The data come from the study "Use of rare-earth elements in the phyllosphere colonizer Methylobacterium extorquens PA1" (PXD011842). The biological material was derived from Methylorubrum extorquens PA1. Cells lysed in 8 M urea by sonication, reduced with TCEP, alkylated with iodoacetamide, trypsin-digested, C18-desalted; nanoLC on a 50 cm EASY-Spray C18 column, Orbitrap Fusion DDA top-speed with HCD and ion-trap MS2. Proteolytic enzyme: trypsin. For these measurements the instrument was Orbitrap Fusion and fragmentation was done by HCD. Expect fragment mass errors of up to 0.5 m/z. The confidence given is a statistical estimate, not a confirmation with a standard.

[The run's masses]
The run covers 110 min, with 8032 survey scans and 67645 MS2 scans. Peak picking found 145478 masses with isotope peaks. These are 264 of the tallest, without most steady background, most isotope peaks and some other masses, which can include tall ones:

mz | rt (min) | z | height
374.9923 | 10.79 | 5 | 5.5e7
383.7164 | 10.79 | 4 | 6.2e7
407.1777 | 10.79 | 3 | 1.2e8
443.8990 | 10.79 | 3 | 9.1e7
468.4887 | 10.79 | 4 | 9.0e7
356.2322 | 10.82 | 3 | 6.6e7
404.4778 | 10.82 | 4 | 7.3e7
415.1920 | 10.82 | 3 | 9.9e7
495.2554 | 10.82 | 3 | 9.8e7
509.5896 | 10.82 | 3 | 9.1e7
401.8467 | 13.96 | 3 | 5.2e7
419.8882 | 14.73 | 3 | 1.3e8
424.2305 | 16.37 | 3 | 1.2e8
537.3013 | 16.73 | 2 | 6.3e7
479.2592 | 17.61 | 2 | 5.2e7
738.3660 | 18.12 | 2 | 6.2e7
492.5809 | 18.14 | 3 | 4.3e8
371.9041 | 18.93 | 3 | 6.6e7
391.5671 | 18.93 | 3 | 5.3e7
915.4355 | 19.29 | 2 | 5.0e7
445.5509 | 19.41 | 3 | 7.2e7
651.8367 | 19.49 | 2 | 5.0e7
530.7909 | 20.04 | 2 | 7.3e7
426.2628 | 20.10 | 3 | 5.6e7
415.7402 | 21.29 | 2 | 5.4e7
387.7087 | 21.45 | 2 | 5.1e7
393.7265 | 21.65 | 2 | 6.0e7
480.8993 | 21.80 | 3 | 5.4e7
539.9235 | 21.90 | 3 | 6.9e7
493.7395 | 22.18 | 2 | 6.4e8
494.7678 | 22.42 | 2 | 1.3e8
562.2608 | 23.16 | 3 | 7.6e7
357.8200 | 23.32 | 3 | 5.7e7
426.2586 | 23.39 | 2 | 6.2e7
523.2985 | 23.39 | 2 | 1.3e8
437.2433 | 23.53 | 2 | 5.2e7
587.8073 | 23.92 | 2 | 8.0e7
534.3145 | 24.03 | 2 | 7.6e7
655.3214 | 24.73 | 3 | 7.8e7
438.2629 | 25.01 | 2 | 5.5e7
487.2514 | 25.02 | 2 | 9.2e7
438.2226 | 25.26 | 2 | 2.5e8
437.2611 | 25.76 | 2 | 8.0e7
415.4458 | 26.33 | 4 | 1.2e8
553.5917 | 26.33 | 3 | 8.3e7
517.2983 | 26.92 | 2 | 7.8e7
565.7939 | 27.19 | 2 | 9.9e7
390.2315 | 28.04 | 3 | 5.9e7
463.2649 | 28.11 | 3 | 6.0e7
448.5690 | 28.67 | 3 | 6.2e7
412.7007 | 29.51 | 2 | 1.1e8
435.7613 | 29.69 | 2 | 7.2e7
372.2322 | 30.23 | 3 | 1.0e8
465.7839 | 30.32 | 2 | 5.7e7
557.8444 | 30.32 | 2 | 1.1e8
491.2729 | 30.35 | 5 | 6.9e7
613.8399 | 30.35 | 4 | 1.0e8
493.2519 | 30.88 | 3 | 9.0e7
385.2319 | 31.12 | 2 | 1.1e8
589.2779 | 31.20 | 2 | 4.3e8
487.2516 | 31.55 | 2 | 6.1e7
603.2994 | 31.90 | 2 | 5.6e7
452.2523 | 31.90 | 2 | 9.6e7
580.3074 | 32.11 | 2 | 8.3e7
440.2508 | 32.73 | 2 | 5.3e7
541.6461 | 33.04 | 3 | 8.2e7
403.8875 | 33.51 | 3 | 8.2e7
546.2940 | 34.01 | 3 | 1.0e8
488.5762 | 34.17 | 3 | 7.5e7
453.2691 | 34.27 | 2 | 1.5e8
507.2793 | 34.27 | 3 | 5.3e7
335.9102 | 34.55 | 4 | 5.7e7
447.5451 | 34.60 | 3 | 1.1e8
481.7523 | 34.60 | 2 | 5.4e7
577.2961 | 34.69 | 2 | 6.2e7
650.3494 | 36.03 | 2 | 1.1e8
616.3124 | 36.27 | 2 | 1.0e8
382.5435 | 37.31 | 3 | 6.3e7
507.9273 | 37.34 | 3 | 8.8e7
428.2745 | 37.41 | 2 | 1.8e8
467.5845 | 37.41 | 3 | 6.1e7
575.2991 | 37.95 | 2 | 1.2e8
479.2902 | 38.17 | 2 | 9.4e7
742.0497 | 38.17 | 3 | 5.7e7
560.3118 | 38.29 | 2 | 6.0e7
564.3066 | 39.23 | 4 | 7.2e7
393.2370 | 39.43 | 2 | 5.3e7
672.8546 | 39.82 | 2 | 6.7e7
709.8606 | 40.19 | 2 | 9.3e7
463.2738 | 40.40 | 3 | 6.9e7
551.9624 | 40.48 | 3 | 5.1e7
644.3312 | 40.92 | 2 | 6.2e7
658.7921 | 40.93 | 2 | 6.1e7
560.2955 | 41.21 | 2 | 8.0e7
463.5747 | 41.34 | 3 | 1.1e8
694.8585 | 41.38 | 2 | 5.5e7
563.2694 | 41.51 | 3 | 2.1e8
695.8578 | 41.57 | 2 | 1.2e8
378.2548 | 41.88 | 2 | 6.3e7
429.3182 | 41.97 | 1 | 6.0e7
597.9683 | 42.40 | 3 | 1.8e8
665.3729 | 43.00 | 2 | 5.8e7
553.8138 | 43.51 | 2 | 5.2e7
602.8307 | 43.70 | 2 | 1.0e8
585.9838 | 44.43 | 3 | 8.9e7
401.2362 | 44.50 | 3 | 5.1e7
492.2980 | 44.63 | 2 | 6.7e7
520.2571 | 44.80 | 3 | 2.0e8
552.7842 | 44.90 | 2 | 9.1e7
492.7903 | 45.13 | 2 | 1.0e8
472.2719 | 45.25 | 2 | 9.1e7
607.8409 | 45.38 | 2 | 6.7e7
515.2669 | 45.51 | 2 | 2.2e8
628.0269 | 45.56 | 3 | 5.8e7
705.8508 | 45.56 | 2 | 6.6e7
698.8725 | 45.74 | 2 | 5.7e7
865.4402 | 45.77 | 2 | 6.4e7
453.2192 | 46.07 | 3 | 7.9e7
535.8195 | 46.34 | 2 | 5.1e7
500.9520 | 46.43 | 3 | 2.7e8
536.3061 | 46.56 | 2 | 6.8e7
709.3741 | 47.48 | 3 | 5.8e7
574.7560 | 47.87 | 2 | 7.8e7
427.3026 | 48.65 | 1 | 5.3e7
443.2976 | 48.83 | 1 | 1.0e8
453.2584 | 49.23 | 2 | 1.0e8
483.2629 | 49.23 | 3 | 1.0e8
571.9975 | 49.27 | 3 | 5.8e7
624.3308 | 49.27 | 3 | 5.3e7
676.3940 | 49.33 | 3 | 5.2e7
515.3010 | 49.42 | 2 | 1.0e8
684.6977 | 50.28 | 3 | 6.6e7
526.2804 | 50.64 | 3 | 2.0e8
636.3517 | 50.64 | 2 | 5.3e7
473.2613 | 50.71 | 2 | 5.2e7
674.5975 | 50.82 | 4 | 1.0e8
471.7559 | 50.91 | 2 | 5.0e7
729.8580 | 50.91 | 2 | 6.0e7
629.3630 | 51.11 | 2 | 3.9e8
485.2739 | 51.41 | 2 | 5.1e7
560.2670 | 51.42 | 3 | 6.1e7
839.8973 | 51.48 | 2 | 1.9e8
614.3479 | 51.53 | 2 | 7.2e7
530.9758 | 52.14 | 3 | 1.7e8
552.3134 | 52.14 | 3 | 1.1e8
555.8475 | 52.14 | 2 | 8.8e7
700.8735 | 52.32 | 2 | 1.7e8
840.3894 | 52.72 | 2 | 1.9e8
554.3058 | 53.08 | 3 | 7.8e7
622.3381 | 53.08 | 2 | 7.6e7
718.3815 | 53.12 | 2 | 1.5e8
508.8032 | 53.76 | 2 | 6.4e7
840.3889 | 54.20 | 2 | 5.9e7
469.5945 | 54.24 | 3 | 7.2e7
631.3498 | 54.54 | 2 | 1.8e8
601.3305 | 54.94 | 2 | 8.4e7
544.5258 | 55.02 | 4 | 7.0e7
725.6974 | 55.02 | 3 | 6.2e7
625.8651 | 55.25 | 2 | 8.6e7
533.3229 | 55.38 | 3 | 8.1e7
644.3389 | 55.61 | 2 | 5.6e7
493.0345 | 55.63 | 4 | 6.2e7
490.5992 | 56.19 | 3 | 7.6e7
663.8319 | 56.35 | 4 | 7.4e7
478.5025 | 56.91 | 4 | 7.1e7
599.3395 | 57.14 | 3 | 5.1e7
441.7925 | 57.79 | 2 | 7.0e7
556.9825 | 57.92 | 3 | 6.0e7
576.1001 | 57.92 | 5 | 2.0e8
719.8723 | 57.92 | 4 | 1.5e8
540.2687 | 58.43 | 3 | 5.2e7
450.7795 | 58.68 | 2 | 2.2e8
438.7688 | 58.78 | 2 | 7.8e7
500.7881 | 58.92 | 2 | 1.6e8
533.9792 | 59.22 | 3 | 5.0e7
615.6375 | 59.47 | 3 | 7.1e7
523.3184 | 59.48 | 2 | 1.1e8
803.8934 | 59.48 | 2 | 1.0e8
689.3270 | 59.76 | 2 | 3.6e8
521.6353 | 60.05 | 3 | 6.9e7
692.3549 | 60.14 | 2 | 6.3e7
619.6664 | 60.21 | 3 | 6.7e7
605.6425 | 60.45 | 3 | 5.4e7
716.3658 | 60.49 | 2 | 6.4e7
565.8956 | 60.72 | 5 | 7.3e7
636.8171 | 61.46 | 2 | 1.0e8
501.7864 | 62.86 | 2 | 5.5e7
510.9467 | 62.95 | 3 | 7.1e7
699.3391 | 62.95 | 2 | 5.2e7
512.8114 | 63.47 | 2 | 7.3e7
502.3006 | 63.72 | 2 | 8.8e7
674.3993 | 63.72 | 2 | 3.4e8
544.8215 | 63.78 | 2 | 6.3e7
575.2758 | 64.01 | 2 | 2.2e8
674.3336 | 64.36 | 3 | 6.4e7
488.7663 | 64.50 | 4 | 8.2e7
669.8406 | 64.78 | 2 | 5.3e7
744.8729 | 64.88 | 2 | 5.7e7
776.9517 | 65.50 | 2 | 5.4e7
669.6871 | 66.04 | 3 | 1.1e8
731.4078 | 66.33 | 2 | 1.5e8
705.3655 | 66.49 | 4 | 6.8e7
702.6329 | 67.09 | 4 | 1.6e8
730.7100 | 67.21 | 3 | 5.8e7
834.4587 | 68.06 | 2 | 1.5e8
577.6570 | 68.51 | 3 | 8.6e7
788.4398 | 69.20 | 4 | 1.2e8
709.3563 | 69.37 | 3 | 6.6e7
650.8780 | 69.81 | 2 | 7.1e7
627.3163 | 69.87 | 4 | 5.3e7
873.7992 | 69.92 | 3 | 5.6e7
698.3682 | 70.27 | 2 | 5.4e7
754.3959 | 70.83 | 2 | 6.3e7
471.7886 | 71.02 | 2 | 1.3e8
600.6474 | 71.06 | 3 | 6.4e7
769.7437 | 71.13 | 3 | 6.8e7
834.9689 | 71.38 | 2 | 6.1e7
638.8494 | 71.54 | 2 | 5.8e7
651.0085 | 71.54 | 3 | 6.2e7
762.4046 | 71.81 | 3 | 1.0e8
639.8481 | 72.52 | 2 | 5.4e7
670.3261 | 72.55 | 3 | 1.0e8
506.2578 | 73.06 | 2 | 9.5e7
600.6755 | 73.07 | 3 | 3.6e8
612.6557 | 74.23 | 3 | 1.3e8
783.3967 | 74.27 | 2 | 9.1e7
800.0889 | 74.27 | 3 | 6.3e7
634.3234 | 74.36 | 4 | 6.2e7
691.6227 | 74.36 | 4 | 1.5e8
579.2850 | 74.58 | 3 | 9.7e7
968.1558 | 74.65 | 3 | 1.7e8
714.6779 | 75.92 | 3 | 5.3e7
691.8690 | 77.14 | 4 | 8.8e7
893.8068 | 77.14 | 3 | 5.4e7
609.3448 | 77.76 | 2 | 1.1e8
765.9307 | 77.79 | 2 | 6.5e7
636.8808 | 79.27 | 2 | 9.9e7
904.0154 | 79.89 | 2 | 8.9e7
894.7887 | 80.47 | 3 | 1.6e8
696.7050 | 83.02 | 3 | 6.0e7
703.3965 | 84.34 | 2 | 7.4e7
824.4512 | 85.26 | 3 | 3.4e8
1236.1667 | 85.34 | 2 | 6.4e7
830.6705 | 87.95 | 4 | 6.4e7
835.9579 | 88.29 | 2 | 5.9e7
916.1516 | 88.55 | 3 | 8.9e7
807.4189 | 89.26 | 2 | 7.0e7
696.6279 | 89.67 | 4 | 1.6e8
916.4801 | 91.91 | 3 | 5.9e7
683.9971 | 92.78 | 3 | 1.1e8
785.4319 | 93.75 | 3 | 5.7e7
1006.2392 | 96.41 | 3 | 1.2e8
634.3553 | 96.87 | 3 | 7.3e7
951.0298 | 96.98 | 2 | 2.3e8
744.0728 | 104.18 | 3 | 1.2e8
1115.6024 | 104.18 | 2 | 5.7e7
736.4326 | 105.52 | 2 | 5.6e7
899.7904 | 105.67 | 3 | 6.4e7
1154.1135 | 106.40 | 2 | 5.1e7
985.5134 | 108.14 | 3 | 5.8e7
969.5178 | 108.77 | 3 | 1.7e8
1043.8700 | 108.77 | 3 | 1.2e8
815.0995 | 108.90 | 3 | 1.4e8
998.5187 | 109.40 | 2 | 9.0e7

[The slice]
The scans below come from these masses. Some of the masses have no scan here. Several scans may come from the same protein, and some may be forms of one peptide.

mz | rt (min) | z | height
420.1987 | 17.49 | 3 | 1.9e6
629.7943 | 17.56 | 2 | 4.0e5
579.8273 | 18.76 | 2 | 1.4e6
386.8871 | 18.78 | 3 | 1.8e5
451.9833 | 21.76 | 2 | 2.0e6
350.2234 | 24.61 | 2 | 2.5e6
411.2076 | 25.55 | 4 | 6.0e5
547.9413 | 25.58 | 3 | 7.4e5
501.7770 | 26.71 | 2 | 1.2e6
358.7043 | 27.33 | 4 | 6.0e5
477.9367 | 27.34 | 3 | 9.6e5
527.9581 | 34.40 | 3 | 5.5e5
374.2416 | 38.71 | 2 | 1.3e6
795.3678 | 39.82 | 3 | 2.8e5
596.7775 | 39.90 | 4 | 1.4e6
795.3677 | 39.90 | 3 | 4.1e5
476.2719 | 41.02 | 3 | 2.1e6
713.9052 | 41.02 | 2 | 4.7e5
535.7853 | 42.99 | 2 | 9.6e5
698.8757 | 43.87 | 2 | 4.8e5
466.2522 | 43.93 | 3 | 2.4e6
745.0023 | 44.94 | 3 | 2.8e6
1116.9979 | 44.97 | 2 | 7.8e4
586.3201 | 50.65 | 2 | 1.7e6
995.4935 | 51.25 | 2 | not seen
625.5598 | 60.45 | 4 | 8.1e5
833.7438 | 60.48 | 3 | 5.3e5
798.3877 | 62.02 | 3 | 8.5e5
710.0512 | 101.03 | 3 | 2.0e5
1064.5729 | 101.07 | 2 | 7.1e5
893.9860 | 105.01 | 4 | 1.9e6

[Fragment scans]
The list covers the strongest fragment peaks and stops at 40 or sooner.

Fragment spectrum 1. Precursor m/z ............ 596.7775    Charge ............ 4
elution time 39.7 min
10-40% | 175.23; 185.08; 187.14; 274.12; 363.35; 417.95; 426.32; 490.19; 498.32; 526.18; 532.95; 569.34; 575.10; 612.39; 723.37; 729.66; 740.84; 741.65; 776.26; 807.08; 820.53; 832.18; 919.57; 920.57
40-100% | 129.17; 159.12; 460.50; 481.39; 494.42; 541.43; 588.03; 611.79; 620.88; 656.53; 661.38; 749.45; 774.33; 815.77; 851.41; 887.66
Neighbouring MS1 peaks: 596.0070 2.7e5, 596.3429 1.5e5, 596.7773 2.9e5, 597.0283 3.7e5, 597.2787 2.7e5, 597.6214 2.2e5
Interpreted peaks:
y1: 175.23
y4: 498.32
y5: 569.34
y8: 851.41
y8++: 426.32
y9++: 490.19
y11++: 620.88
y12++: 656.53
y13++: 749.45
b7: 774.33
y7-H2O: 776.26
Imm-W: 159.12
Suggested sequence: IKDGAC(+57.02)EIWAC(+57.02)TQGPQAAHDR
Confidence: 90%
From: Xanthine dehydrogenase family protein molybdopterin-binding subunit (KEC54_26000, A0AAX3WDQ1, Methylorubrum extorquens)

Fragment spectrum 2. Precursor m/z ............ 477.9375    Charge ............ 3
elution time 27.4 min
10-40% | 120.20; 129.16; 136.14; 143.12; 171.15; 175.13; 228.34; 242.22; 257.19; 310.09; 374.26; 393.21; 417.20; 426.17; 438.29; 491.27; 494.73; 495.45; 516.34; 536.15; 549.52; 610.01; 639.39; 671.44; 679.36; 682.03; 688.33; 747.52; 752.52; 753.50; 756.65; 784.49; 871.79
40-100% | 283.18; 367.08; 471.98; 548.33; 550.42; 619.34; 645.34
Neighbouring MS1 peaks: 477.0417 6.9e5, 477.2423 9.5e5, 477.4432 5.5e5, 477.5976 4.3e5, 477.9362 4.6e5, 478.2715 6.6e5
Interpreted peaks:
y1: 175.13
y3: 393.21
y5: 619.34
y5++: 310.09
y6: 747.52
y6++: 374.26
y7++: 438.29
y8++: 494.73
b4-H2O: 426.17
precursor-H2O+++: 471.98
Imm-F: 120.20
Suggested sequence: ESVQLKKPEAFR
Confidence: 99%
From: Xanthine dehydrogenase family protein molybdopterin-binding subunit (KEC54_26000, A0AAX3WDQ1, Methylorubrum extorquens)

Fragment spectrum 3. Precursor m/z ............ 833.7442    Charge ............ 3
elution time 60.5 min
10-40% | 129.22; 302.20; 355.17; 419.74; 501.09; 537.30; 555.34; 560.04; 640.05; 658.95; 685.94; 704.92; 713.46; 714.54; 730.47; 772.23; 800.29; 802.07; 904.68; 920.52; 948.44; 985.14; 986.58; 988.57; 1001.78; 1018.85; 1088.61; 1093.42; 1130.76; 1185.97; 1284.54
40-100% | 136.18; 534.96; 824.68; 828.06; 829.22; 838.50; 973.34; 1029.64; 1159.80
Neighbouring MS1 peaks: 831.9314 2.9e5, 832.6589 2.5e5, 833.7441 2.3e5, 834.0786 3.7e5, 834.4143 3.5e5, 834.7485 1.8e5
Interpreted peaks:
y7: 838.50
y8: 1001.78
y9: 1088.61
y10: 1159.80
y12++: 685.94
y14++: 772.23
y17++: 973.34
y18++: 1029.64
y19++: 1093.42
y21++: 1185.97
b5: 555.34
y1-H2O: 129.22
b7-H2O: 824.68
precursor-H2O+++: 828.06
Imm-Y: 136.18
Suggested sequence: EALKITWDDGPNASYDTTAFRK
Confidence: 99%
From: Xanthine dehydrogenase family protein molybdopterin-binding subunit (KEC54_26000, A0AAX3WDQ1, Methylorubrum extorquens)

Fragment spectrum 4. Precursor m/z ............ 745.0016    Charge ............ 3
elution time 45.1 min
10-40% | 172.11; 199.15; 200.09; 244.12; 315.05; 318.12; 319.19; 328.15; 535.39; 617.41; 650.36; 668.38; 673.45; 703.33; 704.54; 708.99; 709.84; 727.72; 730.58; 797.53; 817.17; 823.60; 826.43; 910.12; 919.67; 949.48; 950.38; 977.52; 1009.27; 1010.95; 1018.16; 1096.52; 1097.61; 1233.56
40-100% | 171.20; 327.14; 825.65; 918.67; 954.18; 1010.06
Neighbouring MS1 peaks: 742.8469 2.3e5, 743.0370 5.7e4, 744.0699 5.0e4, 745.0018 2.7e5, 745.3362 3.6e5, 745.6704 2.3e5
Interpreted peaks:
y3: 319.19
y5: 535.39
y6: 650.36
y9: 949.48
y10: 1096.52
y11: 1233.56
y11++: 617.41
y15++: 825.65
y16++: 918.67
y17++: 954.18
y18++: 1018.16
b2: 199.15
b3: 327.14
y2-H2O: 244.12
b18-H2O++: 977.52
a2: 171.20
Suggested sequence: VVQAWGEETHFGNQDTDGSR
Confidence: 99%
From: Xanthine dehydrogenase family protein molybdopterin-binding subunit (KEC54_26000, A0AAX3WDQ1, Methylorubrum extorquens)

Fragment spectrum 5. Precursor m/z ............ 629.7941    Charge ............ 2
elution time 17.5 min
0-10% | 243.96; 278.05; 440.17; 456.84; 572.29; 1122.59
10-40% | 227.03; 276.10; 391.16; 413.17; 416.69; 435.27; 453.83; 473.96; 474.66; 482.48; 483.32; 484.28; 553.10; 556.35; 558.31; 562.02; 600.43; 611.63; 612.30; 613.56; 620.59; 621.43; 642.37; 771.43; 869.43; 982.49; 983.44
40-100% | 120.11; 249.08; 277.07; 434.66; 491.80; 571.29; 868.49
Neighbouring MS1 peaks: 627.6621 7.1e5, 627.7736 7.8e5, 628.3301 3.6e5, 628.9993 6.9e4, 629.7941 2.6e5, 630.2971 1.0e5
Interpreted peaks:
y2: 276.10
y3: 413.17
y4: 484.28
y5: 571.29
y6: 642.37
y7: 771.43
y8: 868.49
y8++: 434.66
y9: 982.49
y9++: 491.80
y10++: 556.35
b2: 277.07
b3: 391.16
b9: 983.44
a2: 249.08
y5 isotope: 572.29
y8 isotope: 869.43
Suggested sequence: FENPEASAHTR
Confidence: 99%
From: Xanthine dehydrogenase family protein molybdopterin-binding subunit (KEC54_26000, A0AAX3WDQ1, Methylorubrum extorquens)

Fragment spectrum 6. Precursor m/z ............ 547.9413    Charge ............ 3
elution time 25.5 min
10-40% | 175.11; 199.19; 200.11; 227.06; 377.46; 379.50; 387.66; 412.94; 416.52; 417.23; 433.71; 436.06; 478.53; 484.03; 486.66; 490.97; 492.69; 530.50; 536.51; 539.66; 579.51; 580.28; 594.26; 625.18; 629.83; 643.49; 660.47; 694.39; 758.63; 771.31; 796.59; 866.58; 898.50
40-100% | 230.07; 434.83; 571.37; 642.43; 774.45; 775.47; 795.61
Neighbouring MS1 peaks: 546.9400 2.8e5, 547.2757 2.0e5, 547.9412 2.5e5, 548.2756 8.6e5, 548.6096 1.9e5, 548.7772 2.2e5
Compared with scan 5, this peptide measures about 383.23 Da heavier. The peaks in common include scan 5's y5, y6, y7 and y8++. Moved by the same mass: that scan's b2 to 660.47 (b5 here), b3 to 774.45 (b6 here).
Interpreted peaks:
y1: 175.11
y5: 571.37
y6: 642.43
y7: 771.31
y8++: 434.83
y11++: 629.83
b5: 660.47
b6: 774.45
b9++: 536.51
y7-H2O++: 377.46
y6 isotope: 643.49
b6 isotope: 775.47
Suggested sequence: NLRFENPEASAHTR
Confidence: 99%
From: Xanthine dehydrogenase family protein molybdopterin-binding subunit (KEC54_26000, A0AAX3WDQ1, Methylorubrum extorquens)

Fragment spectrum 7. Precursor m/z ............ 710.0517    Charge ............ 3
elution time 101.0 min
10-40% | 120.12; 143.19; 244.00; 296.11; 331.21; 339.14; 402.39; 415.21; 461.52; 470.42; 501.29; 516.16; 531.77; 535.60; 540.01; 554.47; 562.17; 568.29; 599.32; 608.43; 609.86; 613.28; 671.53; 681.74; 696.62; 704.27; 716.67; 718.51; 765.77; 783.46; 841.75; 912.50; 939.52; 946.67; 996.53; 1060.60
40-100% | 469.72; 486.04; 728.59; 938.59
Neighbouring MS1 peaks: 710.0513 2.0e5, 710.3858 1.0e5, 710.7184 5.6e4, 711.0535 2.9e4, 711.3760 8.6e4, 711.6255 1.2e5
Interpreted peaks:
y3: 331.21
y5: 501.29
y7: 671.53
y8: 728.59
y9: 841.75
y10: 938.59
y10++: 469.72
y11++: 535.60
y15++: 765.77
b5: 486.04
b6: 599.32
b8: 783.46
b9: 912.50
b4-H2O: 339.14
precursor-H2O+++: 704.27
Imm-F: 120.12
y10 isotope: 939.52
Suggested sequence: IEGGEIPSEFMPLGGIAVIAK
Confidence: 99%
From: Xanthine dehydrogenase family protein molybdopterin-binding subunit (KEC54_26000, A0AAX3WDQ1, Methylorubrum extorquens)

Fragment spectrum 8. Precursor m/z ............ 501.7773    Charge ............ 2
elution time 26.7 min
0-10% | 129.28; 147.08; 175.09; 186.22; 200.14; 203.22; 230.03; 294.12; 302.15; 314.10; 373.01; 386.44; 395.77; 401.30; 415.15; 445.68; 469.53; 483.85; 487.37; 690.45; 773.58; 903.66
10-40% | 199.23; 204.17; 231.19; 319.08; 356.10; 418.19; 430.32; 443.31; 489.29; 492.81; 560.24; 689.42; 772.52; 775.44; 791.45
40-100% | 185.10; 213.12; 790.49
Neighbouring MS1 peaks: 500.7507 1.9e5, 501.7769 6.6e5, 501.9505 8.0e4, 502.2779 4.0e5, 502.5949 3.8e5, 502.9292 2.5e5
Interpreted peaks:
y1: 147.08
y5++: 231.19
y6: 560.24
y8: 790.49
y8++: 395.77
y9: 903.66
b2: 213.12
b4: 443.31
a2: 185.10
a3: 314.10
a4: 415.15
precursor-H2O++: 492.81
y8 isotope: 791.45
Suggested sequence: VIETVADGAK
Confidence: 95%
From: Xanthine dehydrogenase family protein molybdopterin-binding subunit (KEC54_26000, A0AAX3WDQ1, Methylorubrum extorquens)

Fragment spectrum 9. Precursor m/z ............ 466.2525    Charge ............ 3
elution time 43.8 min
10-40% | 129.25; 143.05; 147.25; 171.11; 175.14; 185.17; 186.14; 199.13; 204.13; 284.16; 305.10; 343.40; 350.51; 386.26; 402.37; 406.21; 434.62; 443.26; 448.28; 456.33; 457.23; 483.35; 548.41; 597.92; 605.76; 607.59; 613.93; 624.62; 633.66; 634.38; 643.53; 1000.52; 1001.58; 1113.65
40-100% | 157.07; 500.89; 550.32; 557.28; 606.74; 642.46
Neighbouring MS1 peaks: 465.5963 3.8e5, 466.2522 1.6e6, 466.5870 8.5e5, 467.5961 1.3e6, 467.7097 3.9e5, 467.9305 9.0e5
Interpreted peaks:
y1: 147.25
y2: 204.13
y4: 406.21
y6: 634.38
y7++: 386.26
y8++: 443.26
y9: 1000.52
y9++: 500.89
y10: 1113.65
y10++: 557.28
y11++: 613.93
y12++: 642.46
b2: 171.11
b3: 284.16
b4++: 199.13
y10-H2O++: 548.41
a2: 143.05
y9 isotope: 1001.58
Suggested sequence: IGLIDNHDITTGK
Confidence: 99%
From: Xanthine dehydrogenase family protein molybdopterin-binding subunit (KEC54_26000, A0AAX3WDQ1, Methylorubrum extorquens)

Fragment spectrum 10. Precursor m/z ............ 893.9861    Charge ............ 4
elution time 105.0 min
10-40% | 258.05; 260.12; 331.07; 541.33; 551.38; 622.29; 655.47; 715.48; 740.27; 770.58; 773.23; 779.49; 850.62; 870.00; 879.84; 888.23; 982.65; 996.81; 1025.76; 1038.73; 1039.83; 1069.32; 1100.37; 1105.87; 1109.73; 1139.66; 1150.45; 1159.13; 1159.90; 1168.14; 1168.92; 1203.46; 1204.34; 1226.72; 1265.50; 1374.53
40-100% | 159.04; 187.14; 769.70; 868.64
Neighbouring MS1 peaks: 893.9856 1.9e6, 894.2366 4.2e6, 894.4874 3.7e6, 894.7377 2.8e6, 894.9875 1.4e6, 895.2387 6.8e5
Interpreted peaks:
y2: 260.12
y3: 331.07
y5: 541.33
y6: 655.47
y7: 769.70
y8: 868.64
y10: 1038.73
y12: 1226.72
y21++: 1159.13
y21+++: 773.23
y23++: 1265.50
y25++: 1374.53
b2: 187.14
b3: 258.05
y8-H2O: 850.62
b6-H2O: 551.38
a2: 159.04
y7 isotope: 770.58
y10 isotope: 1039.83
Suggested sequence: SVAPTIGSIFAPDPKHELPFELGMGLVNNPLALK
Confidence: 90%
From: Xanthine dehydrogenase family protein molybdopterin-binding subunit (KEC54_26000, A0AAX3WDQ1, Methylorubrum extorquens)

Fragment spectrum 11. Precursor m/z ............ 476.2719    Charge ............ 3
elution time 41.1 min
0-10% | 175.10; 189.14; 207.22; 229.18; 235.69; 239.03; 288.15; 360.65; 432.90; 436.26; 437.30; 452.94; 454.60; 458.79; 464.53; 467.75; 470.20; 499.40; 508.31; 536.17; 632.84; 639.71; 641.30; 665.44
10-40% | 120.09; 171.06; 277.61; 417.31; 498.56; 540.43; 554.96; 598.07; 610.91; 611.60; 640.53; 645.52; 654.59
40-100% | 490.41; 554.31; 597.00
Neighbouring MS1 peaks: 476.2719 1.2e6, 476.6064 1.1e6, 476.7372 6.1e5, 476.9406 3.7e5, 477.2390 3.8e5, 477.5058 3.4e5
Interpreted peaks:
y1: 120.09
y2: 207.22
b7++: 432.90
b8++: 490.41
b9++: 554.31
b10++: 610.91
b11++: 654.59
y2-H2O: 189.14
b11-H2O++: 645.52
Suggested sequence: VRELPLRDQLST
Confidence: 99%
From: Xanthine dehydrogenase family protein molybdopterin-binding subunit (KEC54_26000, A0AAX3WDQ1, Methylorubrum extorquens)

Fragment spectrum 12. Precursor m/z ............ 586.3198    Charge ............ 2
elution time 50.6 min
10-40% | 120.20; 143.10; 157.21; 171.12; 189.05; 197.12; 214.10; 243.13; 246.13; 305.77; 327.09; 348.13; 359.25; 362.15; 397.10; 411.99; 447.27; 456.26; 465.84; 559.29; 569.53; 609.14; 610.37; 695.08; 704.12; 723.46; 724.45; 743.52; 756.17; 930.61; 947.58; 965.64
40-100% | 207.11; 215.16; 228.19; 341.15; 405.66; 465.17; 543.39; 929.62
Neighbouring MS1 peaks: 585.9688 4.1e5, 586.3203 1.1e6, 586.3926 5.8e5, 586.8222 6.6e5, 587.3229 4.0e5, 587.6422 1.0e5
Interpreted peaks:
y1: 120.20
y2: 207.11
y8: 929.62
y8++: 465.17
b2: 243.13
b8: 965.64
b8-H2O: 947.58
a2: 215.16
y8 isotope: 930.61
Suggested sequence: ELPLRDQLST
Confidence: 99%
From: Xanthine dehydrogenase family protein molybdopterin-binding subunit (KEC54_26000, A0AAX3WDQ1, Methylorubrum extorquens)

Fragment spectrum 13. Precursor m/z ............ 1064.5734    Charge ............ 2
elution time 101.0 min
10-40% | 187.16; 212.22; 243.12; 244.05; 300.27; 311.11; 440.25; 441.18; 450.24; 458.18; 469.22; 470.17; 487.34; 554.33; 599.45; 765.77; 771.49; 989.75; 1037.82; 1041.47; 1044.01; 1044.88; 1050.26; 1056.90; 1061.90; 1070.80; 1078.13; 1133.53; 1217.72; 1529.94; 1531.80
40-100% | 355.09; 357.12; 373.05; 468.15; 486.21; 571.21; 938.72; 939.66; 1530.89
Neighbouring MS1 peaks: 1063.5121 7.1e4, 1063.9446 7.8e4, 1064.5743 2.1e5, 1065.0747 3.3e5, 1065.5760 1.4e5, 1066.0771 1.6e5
Same neutral mass as scan 7, in a different charge state and at about the same time. Recurring here: scan 7's b5, b6, y10, y10++ and y15++.
Interpreted peaks:
y10: 938.72
y10++: 470.17
y15: 1529.94
y15++: 765.77
b2: 243.12
b3: 300.27
b4: 357.12
b5: 486.21
b6: 599.45
b5-H2O: 468.15
b10-H2O: 1041.47
a5: 458.18
a6: 571.21
b5-H2O isotope: 469.22
b5 isotope: 487.34
y10 isotope: 939.66
Suggested sequence: IEGGEIPSEFMPLGGIAVIAK
Confidence: 90%
From: Xanthine dehydrogenase family protein molybdopterin-binding subunit (KEC54_26000, A0AAX3WDQ1, Methylorubrum extorquens)

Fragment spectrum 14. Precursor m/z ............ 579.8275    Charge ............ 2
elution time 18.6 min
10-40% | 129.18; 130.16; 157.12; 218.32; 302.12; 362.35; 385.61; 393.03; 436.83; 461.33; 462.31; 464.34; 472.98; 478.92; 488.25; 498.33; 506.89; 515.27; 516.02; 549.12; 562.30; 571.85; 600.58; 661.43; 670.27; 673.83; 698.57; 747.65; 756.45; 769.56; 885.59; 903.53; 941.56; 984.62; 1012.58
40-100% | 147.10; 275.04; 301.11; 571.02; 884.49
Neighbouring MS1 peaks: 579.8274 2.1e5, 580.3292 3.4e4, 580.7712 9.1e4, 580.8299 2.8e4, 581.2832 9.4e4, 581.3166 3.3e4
Interpreted peaks:
y1: 147.10
y2: 218.32
y3: 275.04
y5: 461.33
y7: 661.43
y9: 903.53
b4: 498.33
b6: 698.57
b7: 769.56
b8: 884.49
b9: 941.56
b10: 1012.58
b10++: 506.89
a1: 129.18
y10-H2O or a10: 984.62
precursor-H2O++: 571.02
b8 isotope: 885.59
Suggested sequence: RVIETVADGAK
Confidence: 99%
From: Xanthine dehydrogenase family protein molybdopterin-binding subunit (KEC54_26000, A0AAX3WDQ1, Methylorubrum extorquens)

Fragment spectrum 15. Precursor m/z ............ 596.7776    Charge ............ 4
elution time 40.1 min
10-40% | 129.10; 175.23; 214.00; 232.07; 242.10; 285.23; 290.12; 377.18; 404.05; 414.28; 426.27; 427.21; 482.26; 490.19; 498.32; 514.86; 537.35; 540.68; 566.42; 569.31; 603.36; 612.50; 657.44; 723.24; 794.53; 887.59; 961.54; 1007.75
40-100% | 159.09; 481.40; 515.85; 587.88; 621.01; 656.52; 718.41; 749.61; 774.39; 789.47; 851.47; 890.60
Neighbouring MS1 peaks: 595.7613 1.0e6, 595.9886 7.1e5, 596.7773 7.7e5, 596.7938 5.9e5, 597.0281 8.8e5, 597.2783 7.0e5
Same precursor as scan 1 and at about the same time. Recurring here: scan 1's y1, y4, y5, y8, y8++, y11++, y12++ and y13++.
Interpreted peaks:
y1: 175.23
y2: 290.12
y3: 427.21
y4: 498.32
y5: 569.31
y5++: 285.23
y7: 794.53
y8: 851.47
y8++: 426.27
y10++: 540.68
y11++: 621.01
y12++: 656.52
y13++: 749.61
b2: 242.10
b4: 414.28
b7: 774.39
b8: 887.59
b9++: 537.35
y9-H2O: 961.54
Imm-W: 159.09
Suggested sequence: IKDGAC(+57.02)EIWAC(+57.02)TQGPQAAHDR
Confidence: 99%
From: Xanthine dehydrogenase family protein molybdopterin-binding subunit (KEC54_26000, A0AAX3WDQ1, Methylorubrum extorquens)

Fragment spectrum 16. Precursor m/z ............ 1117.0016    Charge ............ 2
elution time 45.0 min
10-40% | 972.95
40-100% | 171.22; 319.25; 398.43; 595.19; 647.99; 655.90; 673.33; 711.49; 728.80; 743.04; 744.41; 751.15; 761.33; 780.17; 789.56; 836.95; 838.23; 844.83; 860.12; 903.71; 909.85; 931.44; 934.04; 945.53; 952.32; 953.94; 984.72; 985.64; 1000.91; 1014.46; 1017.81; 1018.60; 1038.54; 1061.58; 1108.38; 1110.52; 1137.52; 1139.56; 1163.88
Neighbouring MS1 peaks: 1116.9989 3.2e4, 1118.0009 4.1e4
Interpreted peaks:
y3: 319.25
b4: 398.43
b10: 1137.52
a2: 171.22
precursor-H2O++: 1108.38
Suggested sequence: VVQAWGEETHFGNQDTDGSR
Confidence: 90%
From: Xanthine dehydrogenase family protein molybdopterin-binding subunit (KEC54_26000, A0AAX3WDQ1, Methylorubrum extorquens)

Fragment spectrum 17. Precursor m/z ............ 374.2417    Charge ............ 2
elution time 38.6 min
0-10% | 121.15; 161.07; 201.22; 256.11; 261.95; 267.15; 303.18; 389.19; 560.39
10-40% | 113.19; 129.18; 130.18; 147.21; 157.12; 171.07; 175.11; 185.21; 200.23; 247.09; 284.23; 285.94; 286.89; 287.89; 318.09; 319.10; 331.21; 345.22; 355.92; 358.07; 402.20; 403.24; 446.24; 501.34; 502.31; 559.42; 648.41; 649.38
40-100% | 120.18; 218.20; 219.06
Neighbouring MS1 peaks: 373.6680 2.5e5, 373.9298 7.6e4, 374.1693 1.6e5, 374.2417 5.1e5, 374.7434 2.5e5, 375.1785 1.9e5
Interpreted peaks:
y1: 147.21
y2: 218.20
y3: 331.21
y4: 402.20
y5: 501.34
y6: 648.41
b2: 247.09
y1-H2O: 129.18
y2-H2O: 200.23
a2: 219.06
a3: 318.09
a4: 389.19
Imm-F: 120.18
y5 isotope: 502.31
Suggested sequence: VFVAIAK
Confidence: 99%
From: Xanthine dehydrogenase family protein molybdopterin-binding subunit (KEC54_26000, A0AAX3WDQ1, Methylorubrum extorquens)

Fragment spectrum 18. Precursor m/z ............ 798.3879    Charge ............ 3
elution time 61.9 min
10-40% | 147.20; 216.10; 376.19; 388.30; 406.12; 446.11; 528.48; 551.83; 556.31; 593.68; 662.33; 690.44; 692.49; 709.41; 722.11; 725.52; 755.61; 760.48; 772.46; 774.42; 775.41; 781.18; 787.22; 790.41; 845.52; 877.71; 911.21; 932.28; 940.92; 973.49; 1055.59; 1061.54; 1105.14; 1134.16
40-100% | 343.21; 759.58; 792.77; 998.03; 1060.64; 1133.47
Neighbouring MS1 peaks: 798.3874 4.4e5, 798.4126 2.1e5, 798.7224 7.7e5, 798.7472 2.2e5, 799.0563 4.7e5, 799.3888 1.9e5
Interpreted peaks:
y1: 147.20
y3: 343.21
y5: 528.48
y7: 774.42
y8: 845.52
y9: 973.49
b2: 216.10
b6: 690.44
b7-NH3: 772.46
b10 or y10: 1060.64
precursor-H2O+++: 792.77
Suggested sequence: SKPDYVVEAALC(+57.02)SQAMDGQPVK
Confidence: 90%
From: Xanthine dehydrogenase family protein molybdopterin-binding subunit (KEC54_26000, A0AAX3WDQ1, Methylorubrum extorquens)

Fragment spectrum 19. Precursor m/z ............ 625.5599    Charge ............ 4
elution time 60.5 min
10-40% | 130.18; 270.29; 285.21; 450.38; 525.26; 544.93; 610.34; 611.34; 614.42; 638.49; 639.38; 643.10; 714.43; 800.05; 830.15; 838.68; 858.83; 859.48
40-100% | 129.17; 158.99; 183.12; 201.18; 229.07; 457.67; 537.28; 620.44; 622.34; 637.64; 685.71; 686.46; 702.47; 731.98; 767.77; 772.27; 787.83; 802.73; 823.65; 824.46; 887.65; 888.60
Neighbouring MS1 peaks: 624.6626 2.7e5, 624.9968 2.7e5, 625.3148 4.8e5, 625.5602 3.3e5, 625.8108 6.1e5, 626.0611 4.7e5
Interpreted peaks:
y3: 450.38
y5: 622.34
y7: 838.68
y11++: 637.64
y13++: 714.43
y14++: 772.27
b2: 201.18
y1-H2O: 129.17
Imm-W: 158.99
Suggested sequence: EALKITWDDGPNASYDTTAFRK
Confidence: 99%
From: Xanthine dehydrogenase family protein molybdopterin-binding subunit (KEC54_26000, A0AAX3WDQ1, Methylorubrum extorquens)

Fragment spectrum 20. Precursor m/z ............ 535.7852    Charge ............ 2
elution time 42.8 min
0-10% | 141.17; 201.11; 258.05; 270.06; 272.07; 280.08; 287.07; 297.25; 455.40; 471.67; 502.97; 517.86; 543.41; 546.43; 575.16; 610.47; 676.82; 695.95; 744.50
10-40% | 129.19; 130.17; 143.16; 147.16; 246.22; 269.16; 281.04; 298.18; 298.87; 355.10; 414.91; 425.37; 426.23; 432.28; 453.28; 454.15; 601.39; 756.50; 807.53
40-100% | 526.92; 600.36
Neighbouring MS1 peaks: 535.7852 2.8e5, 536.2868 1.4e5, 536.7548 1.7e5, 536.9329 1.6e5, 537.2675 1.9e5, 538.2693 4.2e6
Interpreted peaks:
y1: 147.16
y2: 246.22
y4: 432.28
y6: 600.36
y8: 756.50
y1-H2O: 129.19
b2-H2O: 297.25
b2-NH3: 298.18
b3-NH3: 355.10
b4-H2O: 453.28
b4-NH3: 454.15
precursor-H2O++: 526.92
y6 isotope: 601.39
Suggested sequence: QWGVPAGEVK
Confidence: 99%
From: Xanthine dehydrogenase family protein molybdopterin-binding subunit (KEC54_26000, A0AAX3WDQ1, Methylorubrum extorquens)

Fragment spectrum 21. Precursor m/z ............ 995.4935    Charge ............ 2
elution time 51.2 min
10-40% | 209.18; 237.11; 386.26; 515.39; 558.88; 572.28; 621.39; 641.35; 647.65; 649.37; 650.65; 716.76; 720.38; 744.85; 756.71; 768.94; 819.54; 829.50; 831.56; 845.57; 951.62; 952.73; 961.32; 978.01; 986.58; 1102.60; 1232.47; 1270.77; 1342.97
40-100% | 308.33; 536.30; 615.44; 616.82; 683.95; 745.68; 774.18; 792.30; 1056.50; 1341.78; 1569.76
Interpreted peaks:
y4: 515.39
y9: 1056.50
y11: 1270.77
y12: 1341.78
y14: 1569.76
b2: 237.11
b3: 308.33
b5: 536.30
b6: 649.37
b7: 720.38
b8: 819.54
a2: 209.18
a6: 621.39
precursor-H2O++: 986.58
y12 isotope: 1342.97
Suggested sequence: VHAIDIAVDC(+57.02)GPQVNPER
Confidence: 99%
From: Xanthine dehydrogenase family protein molybdopterin-binding subunit (KEC54_26000, A0AAX3WDQ1, Methylorubrum extorquens)

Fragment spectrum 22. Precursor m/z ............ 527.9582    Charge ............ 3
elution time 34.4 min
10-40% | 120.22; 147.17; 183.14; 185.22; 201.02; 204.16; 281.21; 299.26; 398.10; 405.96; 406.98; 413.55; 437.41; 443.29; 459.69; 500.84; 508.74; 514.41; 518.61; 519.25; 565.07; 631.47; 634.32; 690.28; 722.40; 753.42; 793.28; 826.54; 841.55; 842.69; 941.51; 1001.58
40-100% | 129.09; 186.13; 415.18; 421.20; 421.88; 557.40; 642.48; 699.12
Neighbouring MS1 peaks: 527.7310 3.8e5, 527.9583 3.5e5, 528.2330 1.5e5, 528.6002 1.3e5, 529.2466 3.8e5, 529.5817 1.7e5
Relative to scan 9, this peptide measures about 185.12 Da heavier. Recurring here: scan 9's y1, y2, y6, y8++, y9++, y10++ and y12++.
Interpreted peaks:
y1: 147.17
y2: 204.16
y5: 519.25
y6: 634.32
y8++: 443.29
y9++: 500.84
y10++: 557.40
y12++: 642.48
y13++: 699.12
b2: 186.13
b3: 299.26
y1-H2O: 129.09
b3-H2O: 281.21
Suggested sequence: GKIGLIDNHDITTGK
Confidence: 99%
From: Xanthine dehydrogenase family protein molybdopterin-binding subunit (KEC54_26000, A0AAX3WDQ1, Methylorubrum extorquens)

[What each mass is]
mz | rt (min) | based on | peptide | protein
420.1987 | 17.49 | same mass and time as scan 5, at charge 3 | FENPEASAHTR | Xanthine dehydrogenase family protein molybdopterin-binding subunit (A0AAX3WDQ1)
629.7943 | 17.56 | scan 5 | FENPEASAHTR | Xanthine dehydrogenase family protein molybdopterin-binding subunit (A0AAX3WDQ1)
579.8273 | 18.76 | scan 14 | RVIETVADGAK | Xanthine dehydrogenase family protein molybdopterin-binding subunit (A0AAX3WDQ1)
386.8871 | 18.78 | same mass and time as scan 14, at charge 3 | RVIETVADGAK | Xanthine dehydrogenase family protein molybdopterin-binding subunit (A0AAX3WDQ1)
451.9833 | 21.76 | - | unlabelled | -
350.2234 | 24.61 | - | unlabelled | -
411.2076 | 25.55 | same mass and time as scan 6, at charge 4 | NLRFENPEASAHTR | Xanthine dehydrogenase family protein molybdopterin-binding subunit (A0AAX3WDQ1)
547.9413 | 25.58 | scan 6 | NLRFENPEASAHTR | Xanthine dehydrogenase family protein molybdopterin-binding subunit (A0AAX3WDQ1)
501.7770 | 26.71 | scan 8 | VIETVADGAK | Xanthine dehydrogenase family protein molybdopterin-binding subunit (A0AAX3WDQ1)
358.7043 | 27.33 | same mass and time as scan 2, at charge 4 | ESVQLKKPEAFR | Xanthine dehydrogenase family protein molybdopterin-binding subunit (A0AAX3WDQ1)
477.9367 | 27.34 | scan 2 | ESVQLKKPEAFR | Xanthine dehydrogenase family protein molybdopterin-binding subunit (A0AAX3WDQ1)
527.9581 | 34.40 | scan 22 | GKIGLIDNHDITTGK | Xanthine dehydrogenase family protein molybdopterin-binding subunit (A0AAX3WDQ1)
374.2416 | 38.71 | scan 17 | VFVAIAK | Xanthine dehydrogenase family protein molybdopterin-binding subunit (A0AAX3WDQ1)
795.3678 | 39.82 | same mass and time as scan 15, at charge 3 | IKDGAC(+57.02)EIWAC(+57.02)TQGPQAAHDR | Xanthine dehydrogenase family protein molybdopterin-binding subunit (A0AAX3WDQ1)
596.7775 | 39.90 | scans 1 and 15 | IKDGAC(+57.02)EIWAC(+57.02)TQGPQAAHDR | Xanthine dehydrogenase family protein molybdopterin-binding subunit (A0AAX3WDQ1)
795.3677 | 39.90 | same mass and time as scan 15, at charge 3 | IKDGAC(+57.02)EIWAC(+57.02)TQGPQAAHDR | Xanthine dehydrogenase family protein molybdopterin-binding subunit (A0AAX3WDQ1)
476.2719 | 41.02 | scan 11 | VRELPLRDQLST | Xanthine dehydrogenase family protein molybdopterin-binding subunit (A0AAX3WDQ1)
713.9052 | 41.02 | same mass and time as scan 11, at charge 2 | VRELPLRDQLST | Xanthine dehydrogenase family protein molybdopterin-binding subunit (A0AAX3WDQ1)
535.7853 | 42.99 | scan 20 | QWGVPAGEVK | Xanthine dehydrogenase family protein molybdopterin-binding subunit (A0AAX3WDQ1)
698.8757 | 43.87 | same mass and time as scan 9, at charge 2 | IGLIDNHDITTGK | Xanthine dehydrogenase family protein molybdopterin-binding subunit (A0AAX3WDQ1)
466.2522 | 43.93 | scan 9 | IGLIDNHDITTGK | Xanthine dehydrogenase family protein molybdopterin-binding subunit (A0AAX3WDQ1)
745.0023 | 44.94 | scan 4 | VVQAWGEETHFGNQDTDGSR | Xanthine dehydrogenase family protein molybdopterin-binding subunit (A0AAX3WDQ1)
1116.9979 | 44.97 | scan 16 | VVQAWGEETHFGNQDTDGSR | Xanthine dehydrogenase family protein molybdopterin-binding subunit (A0AAX3WDQ1)
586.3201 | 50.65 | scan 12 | ELPLRDQLST | Xanthine dehydrogenase family protein molybdopterin-binding subunit (A0AAX3WDQ1)
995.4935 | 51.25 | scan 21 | VHAIDIAVDC(+57.02)GPQVNPER | Xanthine dehydrogenase family protein molybdopterin-binding subunit (A0AAX3WDQ1)
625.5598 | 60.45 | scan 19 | EALKITWDDGPNASYDTTAFRK | Xanthine dehydrogenase family protein molybdopterin-binding subunit (A0AAX3WDQ1)
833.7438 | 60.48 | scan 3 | EALKITWDDGPNASYDTTAFRK | Xanthine dehydrogenase family protein molybdopterin-binding subunit (A0AAX3WDQ1)
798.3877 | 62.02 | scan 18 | SKPDYVVEAALC(+57.02)SQAMDGQPVK | Xanthine dehydrogenase family protein molybdopterin-binding subunit (A0AAX3WDQ1)
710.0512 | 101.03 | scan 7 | IEGGEIPSEFMPLGGIAVIAK | Xanthine dehydrogenase family protein molybdopterin-binding subunit (A0AAX3WDQ1)
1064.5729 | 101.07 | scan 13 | IEGGEIPSEFMPLGGIAVIAK | Xanthine dehydrogenase family protein molybdopterin-binding subunit (A0AAX3WDQ1)
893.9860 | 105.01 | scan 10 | SVAPTIGSIFAPDPKHELPFELGMGLVNNPLALK | Xanthine dehydrogenase family protein molybdopterin-binding subunit (A0AAX3WDQ1)

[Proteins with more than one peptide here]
- Scans 1, 2, 3, 4, 5, 6, 7, 8, 9, 10, 11, 12, 13, 14, 15, 16, 17, 18, 19, 20, 21 and 22: 18 peptides of Xanthine dehydrogenase family protein molybdopterin-binding subunit (KEC54_26000, A0AAX3WDQ1, Methylorubrum extorquens). These scans cover residues 78-84, 122-141, 168-177, 210-221, 226-240, 287-307, 317-338, 391-411, 438-459, 498-545, 617-627, 666-683 and 772-783 of its 783 residues.